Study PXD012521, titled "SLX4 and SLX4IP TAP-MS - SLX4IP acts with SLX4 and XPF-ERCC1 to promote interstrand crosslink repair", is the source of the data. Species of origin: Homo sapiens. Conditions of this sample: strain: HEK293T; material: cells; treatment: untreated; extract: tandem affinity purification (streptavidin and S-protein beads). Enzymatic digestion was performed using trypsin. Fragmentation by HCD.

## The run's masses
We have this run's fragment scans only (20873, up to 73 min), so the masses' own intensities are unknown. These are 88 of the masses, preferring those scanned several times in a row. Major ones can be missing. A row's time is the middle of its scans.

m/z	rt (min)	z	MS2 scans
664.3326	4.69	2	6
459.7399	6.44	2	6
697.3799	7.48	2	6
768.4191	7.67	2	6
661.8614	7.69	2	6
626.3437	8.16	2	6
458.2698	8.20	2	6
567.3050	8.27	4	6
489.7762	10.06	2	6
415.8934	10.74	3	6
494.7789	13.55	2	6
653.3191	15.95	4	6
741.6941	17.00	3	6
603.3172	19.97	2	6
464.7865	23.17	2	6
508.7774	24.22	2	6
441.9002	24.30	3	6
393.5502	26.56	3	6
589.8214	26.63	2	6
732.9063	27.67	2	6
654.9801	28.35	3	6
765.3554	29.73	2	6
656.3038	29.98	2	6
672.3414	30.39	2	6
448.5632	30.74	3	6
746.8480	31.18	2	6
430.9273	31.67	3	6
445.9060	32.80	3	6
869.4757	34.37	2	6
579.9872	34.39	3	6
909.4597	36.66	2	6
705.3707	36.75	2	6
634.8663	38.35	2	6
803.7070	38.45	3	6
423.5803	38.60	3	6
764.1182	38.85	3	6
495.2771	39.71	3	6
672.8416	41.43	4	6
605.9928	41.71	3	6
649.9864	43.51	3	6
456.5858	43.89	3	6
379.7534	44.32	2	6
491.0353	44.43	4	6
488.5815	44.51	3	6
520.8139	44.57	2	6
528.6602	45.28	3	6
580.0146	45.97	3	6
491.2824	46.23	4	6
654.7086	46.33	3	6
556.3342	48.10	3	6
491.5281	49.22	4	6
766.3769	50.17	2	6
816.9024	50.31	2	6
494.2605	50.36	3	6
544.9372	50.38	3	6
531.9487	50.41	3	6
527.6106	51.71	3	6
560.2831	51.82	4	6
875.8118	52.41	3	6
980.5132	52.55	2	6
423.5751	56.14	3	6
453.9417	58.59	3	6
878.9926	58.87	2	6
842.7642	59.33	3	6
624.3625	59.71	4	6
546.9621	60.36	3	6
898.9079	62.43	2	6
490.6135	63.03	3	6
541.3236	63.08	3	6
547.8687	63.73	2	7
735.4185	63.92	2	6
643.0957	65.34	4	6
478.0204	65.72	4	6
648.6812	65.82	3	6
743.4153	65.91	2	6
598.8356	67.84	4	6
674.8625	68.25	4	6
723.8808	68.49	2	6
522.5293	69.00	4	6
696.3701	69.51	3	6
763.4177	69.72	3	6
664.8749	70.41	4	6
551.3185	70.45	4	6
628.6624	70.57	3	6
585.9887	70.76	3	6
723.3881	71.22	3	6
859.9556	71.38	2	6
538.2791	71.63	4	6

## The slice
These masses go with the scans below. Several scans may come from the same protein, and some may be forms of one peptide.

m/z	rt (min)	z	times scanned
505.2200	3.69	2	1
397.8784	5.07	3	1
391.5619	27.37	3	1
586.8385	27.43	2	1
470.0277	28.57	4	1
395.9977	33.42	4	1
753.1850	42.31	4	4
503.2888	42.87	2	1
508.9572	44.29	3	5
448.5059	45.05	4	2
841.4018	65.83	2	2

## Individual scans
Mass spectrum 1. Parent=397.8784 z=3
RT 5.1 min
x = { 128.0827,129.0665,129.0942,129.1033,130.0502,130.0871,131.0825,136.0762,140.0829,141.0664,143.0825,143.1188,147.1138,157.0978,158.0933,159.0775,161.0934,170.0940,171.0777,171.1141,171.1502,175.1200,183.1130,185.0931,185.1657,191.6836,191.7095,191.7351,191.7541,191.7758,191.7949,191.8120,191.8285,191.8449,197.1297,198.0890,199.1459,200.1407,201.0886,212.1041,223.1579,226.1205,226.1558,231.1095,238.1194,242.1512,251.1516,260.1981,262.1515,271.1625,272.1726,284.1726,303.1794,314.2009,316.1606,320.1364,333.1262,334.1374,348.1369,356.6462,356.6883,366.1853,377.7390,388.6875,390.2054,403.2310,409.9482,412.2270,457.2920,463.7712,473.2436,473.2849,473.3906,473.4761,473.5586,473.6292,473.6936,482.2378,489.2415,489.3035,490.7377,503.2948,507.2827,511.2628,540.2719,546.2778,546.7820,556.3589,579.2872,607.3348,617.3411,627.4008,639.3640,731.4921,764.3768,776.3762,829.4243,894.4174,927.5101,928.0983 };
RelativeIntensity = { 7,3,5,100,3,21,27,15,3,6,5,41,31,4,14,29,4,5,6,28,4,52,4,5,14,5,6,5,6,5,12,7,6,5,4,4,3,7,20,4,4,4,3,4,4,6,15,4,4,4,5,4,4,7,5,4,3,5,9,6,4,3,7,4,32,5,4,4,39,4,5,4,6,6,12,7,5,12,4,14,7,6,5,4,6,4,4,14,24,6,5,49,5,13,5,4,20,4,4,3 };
Peptide matches:
1. VAKEM[+15.9949]NLSQR (0.99)
Ion assignments:
a2 143.1188
y1-NH3 158.0933
b2 171.1141
y1 175.1200
y2 303.1794
y4 503.2948
y8²⁺ 511.2628
y9²⁺ 546.7820
y5 617.3411
y6 764.3768
y7-CH4SO 829.4243

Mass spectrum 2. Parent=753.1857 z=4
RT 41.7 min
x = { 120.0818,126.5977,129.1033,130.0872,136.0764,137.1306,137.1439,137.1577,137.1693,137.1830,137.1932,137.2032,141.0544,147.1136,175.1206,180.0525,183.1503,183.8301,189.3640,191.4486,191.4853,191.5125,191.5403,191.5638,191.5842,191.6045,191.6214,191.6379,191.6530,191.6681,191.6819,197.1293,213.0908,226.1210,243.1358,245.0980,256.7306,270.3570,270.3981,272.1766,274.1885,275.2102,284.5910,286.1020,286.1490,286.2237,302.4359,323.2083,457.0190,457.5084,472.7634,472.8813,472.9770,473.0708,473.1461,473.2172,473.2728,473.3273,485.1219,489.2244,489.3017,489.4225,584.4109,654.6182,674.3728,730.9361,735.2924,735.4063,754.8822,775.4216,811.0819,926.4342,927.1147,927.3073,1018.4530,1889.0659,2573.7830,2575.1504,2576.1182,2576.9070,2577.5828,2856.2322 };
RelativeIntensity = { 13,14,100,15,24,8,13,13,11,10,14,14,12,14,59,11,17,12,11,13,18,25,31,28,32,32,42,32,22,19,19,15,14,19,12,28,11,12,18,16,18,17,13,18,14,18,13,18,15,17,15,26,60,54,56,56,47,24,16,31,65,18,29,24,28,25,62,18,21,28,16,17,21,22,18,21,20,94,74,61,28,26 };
Peptide matches: none found

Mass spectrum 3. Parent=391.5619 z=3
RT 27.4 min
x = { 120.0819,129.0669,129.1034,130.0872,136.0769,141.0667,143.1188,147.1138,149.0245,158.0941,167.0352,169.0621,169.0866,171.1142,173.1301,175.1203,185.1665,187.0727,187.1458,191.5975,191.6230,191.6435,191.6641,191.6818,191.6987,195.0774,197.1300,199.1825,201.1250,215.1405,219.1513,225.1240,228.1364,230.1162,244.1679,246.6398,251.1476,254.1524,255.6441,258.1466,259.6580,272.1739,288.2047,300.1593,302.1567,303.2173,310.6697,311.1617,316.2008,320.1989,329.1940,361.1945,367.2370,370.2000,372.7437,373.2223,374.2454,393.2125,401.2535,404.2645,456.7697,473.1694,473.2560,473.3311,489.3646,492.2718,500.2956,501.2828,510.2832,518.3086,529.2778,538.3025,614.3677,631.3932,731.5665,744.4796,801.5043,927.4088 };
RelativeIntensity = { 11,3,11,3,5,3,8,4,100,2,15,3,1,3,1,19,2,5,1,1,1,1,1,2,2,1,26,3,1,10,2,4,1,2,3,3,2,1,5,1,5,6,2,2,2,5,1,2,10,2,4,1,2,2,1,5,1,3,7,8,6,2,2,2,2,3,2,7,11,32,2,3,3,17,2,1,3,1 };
Peptide matches:
1. ELEGLINTKR (0.99)
Ion assignments:
y1-NH3 158.0941
y1 175.1203
a2 215.1405
b2-H2O 225.1240
y4-NH3²⁺ 251.1476
y4²⁺ 259.6580
int(LEG) 300.1593
y2 303.2173
y5²⁺ 316.2008
y6²⁺ 372.7437
y7²⁺ 401.2535
y3 404.2645
y8-H2O²⁺ 456.7697
y4-H2O 500.2956
y4-NH3 501.2828
y4 518.3086
y5-NH3 614.3677
y5 631.3932
y6 744.4796
y7 801.5043

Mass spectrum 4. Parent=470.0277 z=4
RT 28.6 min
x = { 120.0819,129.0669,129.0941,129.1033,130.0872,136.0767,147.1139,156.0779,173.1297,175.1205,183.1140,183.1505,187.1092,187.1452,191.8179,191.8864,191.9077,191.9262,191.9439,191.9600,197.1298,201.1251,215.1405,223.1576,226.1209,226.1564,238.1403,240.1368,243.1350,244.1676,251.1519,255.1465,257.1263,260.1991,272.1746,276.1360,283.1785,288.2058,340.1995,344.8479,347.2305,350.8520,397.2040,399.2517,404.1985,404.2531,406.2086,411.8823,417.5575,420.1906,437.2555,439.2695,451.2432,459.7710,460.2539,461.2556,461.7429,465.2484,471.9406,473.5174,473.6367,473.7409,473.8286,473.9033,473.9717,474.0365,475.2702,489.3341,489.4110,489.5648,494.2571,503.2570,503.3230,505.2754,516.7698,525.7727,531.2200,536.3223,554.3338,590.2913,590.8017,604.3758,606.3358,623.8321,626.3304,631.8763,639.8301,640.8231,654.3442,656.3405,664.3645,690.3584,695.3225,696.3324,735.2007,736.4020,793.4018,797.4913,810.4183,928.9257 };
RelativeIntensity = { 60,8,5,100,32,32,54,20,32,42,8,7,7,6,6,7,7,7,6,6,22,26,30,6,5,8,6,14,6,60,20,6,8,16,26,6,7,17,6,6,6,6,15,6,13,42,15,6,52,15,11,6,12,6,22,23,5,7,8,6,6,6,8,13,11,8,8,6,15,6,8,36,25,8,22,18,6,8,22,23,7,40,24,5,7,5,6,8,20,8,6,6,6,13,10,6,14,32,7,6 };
Peptide matches:
1. KQM[+15.9949]VIDVLHPGKATVPK (0.90)
Ion assignments:
y1-H2O 129.1033
y1-NH3 130.0872
y1 147.1139
y6³⁺ 215.1405
y2-H2O 226.1564
b2-NH3 240.1368
b4-H2O²⁺ 243.1350
y2 244.1676
b3-CH4SO 340.1995
y8²⁺ 399.2517
b3 404.1985
b4-CH4SO 439.2695
y8 797.4913

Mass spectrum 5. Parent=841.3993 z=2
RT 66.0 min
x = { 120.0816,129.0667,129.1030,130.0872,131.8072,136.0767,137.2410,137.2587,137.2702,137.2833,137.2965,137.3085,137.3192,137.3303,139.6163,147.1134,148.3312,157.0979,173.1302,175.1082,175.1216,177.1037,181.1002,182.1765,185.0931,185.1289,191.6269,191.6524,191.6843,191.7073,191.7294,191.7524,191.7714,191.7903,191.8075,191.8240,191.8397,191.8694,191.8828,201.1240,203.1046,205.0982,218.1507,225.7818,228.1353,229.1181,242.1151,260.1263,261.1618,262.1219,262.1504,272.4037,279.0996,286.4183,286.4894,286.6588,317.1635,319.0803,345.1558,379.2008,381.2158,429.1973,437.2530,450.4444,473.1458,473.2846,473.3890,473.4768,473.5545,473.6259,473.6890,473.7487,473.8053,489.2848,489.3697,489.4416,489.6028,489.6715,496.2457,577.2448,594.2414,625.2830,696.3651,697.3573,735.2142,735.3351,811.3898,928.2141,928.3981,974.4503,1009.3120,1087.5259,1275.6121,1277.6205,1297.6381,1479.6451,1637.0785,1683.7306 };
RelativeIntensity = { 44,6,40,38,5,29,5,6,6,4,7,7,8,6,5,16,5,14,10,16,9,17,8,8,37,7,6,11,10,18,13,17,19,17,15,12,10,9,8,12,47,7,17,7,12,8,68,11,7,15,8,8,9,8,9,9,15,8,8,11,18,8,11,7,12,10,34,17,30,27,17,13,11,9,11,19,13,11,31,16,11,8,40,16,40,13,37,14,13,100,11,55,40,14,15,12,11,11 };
Peptide matches:
1. TTGFGMIYDSLDYAK (0.99)
Ion assignments:
immonium F 120.0816
y1-H2O 129.1030
y1-NH3 130.0872
immonium Y 136.0767
y1 147.1134
a2 175.1082
int(GF-CO) 177.1037
b2-H2O 185.0931
y2-NH3 201.1240
b2 203.1046
int(GF) 205.0982
y2 218.1507
int(LD) 229.1181
b3-H2O 242.1151
b3 260.1263
int(GFG) 262.1219
int(YD) 279.0996
y3 381.2158
y4 496.2457
b6-H2O 577.2448
y6 696.3651
y7 811.3898
y8 974.4503
y9 1087.5259
y11 1275.6121

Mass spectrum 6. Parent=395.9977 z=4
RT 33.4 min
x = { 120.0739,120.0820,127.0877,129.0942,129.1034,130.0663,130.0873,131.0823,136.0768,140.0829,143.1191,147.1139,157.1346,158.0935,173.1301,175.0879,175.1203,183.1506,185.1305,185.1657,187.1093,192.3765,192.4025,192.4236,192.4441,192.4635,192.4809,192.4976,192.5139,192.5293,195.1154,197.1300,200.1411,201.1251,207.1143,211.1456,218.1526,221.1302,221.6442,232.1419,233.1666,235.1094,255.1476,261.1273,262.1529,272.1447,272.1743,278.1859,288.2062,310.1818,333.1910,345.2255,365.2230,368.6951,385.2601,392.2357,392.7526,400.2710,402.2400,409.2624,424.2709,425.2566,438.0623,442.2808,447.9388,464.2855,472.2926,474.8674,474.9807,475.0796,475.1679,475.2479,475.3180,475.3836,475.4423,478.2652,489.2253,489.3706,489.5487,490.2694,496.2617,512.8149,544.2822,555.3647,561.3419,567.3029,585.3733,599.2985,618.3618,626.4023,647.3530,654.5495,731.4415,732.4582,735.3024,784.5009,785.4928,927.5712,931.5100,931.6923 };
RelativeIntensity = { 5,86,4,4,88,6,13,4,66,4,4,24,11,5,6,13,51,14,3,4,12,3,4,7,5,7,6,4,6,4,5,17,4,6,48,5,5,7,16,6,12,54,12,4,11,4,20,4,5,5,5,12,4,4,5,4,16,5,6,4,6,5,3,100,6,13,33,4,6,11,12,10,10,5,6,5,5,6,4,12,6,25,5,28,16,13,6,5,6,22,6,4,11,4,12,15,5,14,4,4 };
Peptide matches:
1. LFAKPPPVIKVESR (0.99)
Ion assignments:
immonium F 120.0820
y1-NH3 158.0935
y1 175.1203
b4-H2O²⁺ 221.6442
a2 233.1666
y2 262.1529
b4-H2O 442.2808
y8²⁺ 464.2855
y4 490.2694
y9²⁺ 512.8149
y10²⁺ 561.3419
y5 618.3618
y6 731.4415
y8 927.5712

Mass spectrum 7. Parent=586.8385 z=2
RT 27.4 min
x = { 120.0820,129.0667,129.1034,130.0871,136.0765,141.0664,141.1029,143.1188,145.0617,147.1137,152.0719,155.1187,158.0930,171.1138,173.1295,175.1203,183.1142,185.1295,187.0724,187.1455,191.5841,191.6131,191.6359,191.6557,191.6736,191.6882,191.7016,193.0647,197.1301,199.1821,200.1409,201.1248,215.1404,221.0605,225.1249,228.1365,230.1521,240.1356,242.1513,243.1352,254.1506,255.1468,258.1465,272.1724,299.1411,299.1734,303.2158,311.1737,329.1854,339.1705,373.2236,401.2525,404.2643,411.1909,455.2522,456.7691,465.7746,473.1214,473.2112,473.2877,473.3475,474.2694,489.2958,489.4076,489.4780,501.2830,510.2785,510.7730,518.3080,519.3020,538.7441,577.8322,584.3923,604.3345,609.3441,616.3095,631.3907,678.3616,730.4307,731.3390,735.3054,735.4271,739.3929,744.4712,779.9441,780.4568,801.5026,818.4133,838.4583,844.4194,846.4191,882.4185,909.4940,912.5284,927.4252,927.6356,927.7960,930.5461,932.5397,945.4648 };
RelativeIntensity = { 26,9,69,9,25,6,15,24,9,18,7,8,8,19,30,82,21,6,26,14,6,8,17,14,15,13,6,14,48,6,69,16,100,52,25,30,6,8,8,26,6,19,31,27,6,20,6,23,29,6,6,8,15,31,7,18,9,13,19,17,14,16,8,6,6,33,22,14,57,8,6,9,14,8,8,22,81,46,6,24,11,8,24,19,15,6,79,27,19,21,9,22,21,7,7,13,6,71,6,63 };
The same neutral mass as scan 3, in a different charge state and at about the same time. Shared peaks include scan 3's y1, y2, y3, y4, y5, y6, y7 and y7²⁺.
Peptide matches:
1. ELEGLINTKR (0.99)
Ion assignments:
y1-NH3 158.0930
y1 175.1203
a2 215.1404
b2-H2O 225.1249
b2 243.1352
y2 303.2158
y7²⁺ 401.2525
y3 404.2643
b4-H2O 411.1909
y8-H2O²⁺ 456.7691
y8²⁺ 465.7746
y4-NH3 501.2830
y4 518.3080
p-H2O²⁺ 577.8322
y5 631.3907
y6 744.4712
y7 801.5026
y8-H2O 912.5284
y8 930.5461
Further peaks fit a co-eluting peptide: NITLDDASAPR [z=2] - b2 228.1365, y2 272.1724, b3 329.1854, y6 616.3095, y7 731.3390, y8 844.4194, y9 945.4648

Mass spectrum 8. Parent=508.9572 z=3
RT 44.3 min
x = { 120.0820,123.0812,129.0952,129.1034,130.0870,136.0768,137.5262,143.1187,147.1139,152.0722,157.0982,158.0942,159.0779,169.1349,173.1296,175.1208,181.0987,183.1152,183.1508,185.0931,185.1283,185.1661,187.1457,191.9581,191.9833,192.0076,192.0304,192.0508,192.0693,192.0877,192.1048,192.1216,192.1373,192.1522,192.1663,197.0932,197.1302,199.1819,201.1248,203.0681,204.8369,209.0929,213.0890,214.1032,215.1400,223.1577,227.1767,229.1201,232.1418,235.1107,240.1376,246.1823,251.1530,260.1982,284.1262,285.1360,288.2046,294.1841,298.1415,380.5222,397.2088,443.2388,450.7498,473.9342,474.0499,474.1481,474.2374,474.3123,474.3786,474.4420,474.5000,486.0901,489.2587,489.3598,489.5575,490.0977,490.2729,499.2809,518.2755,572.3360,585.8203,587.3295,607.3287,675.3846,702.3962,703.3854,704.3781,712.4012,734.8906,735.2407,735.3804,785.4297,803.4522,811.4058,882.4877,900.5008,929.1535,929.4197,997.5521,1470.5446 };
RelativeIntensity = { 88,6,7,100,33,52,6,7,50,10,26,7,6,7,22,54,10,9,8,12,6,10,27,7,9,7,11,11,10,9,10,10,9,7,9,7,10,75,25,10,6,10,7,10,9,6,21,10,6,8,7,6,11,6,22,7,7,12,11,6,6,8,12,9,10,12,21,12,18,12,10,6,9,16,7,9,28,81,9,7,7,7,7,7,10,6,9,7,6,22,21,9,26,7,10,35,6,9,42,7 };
Peptide matches:
1. LLDSVPPTAISHFK (0.99)
Ion assignments:
immonium F 120.0820
y1-H2O 129.1034
y1-NH3 130.0870
y1 147.1139
a2 199.1819
b2 227.1767
y2 294.1841
y8²⁺ 450.7498
y9-H2O²⁺ 490.2729
y9²⁺ 499.2809
y4 518.2755
int(PTAISH) 607.3287
y6 702.3962
y7-H2O 785.4297
y7 803.4522
y8-H2O 882.4877
y8 900.5008
y9 997.5521

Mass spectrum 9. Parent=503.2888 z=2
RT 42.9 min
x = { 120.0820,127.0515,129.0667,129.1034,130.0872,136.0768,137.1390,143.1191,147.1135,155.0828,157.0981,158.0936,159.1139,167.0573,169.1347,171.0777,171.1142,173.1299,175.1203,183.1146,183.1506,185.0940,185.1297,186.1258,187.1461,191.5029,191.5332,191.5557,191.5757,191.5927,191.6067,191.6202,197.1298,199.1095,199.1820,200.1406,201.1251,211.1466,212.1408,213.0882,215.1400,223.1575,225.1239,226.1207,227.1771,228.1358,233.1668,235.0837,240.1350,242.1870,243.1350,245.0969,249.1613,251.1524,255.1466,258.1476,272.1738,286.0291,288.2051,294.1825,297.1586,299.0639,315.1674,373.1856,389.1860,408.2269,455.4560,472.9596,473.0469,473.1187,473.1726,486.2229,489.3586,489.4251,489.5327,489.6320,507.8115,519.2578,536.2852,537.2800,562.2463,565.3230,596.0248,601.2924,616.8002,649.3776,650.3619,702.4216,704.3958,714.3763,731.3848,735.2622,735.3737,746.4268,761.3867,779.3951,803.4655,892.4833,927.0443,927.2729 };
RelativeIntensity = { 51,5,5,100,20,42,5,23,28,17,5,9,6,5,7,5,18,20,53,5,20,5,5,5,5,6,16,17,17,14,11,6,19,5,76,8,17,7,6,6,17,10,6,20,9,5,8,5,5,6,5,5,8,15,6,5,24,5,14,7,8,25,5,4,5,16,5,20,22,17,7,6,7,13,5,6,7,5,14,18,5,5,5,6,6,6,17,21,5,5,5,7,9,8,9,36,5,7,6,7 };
Peptide matches:
1. LIEIENFK (0.85)
Ion assignments:
immonium F 120.0820
y1-H2O 129.1034
y1-NH3 130.0872
y1 147.1135
a2 199.1820
b2 227.1771
y2 294.1825
y3 408.2269
int(EIEN) 486.2229
y4-H2O 519.2578
y5 650.3619
y6-H2O 761.3867
y6 779.3951
y7 892.4833

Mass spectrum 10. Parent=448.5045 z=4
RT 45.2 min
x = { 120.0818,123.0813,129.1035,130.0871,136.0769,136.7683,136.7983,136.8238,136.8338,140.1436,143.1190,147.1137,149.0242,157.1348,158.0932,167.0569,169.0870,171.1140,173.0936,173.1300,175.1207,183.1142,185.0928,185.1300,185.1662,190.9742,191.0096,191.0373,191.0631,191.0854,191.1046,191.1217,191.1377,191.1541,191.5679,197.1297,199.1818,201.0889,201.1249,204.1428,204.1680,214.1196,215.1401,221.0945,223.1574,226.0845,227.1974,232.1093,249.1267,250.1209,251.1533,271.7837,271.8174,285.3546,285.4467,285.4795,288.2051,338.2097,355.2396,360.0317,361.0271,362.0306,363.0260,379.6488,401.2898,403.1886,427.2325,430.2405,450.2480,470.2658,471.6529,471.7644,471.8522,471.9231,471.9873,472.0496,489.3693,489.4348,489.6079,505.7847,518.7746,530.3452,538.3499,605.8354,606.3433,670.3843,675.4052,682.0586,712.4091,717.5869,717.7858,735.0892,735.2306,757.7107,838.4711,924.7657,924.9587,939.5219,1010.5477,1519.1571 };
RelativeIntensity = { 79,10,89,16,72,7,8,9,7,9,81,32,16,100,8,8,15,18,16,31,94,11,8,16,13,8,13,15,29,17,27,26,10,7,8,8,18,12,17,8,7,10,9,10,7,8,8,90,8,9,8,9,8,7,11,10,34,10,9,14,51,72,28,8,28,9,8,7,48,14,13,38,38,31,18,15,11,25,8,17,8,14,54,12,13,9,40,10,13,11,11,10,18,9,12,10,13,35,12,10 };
Peptide matches:
1. AIGIEPSLATYHHIIR (0.90)
Ion assignments:
immonium Y 136.0769
a2 157.1348
y1-NH3 158.0932
y1 175.1207
b2 185.1300
y2 288.2051
y5²⁺ 338.2097
b4 355.2396
y3 401.2898
y7²⁺ 470.2658
y8²⁺ 505.7847
y4 538.3499
y10²⁺ 605.8354
y5 675.4052
y6 838.4711
y7 939.5219
y8 1010.5477

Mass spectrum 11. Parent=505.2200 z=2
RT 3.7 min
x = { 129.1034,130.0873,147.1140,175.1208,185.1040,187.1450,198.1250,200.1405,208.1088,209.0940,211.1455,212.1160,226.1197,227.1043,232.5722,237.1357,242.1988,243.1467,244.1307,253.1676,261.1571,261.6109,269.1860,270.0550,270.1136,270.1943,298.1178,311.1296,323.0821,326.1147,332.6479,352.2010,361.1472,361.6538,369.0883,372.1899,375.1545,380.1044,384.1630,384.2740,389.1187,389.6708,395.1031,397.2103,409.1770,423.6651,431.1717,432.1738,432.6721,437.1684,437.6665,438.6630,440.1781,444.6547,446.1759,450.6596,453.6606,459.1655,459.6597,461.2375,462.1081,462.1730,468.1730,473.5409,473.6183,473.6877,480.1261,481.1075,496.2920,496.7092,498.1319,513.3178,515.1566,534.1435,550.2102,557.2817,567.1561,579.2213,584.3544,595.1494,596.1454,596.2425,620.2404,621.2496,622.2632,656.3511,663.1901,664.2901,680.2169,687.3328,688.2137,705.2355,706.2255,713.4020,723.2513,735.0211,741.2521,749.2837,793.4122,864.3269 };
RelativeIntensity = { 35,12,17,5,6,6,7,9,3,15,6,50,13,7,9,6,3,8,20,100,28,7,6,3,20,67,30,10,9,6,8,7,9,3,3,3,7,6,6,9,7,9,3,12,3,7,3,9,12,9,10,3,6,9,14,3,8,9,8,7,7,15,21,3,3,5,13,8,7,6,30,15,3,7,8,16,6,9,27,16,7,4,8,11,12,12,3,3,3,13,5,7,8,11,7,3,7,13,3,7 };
Peptide matches:
1. KNM[+15.9949]DENDK (0.85)
Ion assignments:
y1-H2O 129.1034
y1-NH3 130.0873
y1 147.1140
b2-NH3 226.1197
b2 243.1467
y2-H2O 244.1307
p-NH3²⁺ 496.7092
y5 620.2404
y6-H2O 749.2837

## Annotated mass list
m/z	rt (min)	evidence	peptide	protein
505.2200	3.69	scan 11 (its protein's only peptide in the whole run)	KNM[+15.9949]DENDK	TRMT10A (rests on one peptide)
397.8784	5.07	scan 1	VAKEM[+15.9949]NLSQR	DHX37
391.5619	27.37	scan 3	ELEGLINTKR	MSH3
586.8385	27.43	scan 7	ELEGLINTKR	MSH3
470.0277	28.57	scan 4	KQM[+15.9949]VIDVLHPGKATVPK	RPS24
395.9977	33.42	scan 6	LFAKPPPVIKVESR	DHX37
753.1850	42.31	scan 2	unknown	-
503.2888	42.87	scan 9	LIEIENFK	SMC1A
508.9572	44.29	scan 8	LLDSVPPTAISHFK	DDX21
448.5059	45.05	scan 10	AIGIEPSLATYHHIIR	PTCD3
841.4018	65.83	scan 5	TTGFGMIYDSLDYAK	RPS24

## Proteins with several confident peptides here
- Scans 1 and 6: 2 peptides of Probable ATP-dependent RNA helicase DHX37 (DHX37, Q8IY37). These scans cover residues 318-327 and 422-435 of its 1157 residues.
- Scans 4 and 5: 2 peptides of Small ribosomal subunit protein eS24 (RPS24, P62847). These scans cover residues 21-37 and 69-83 of its 133 residues.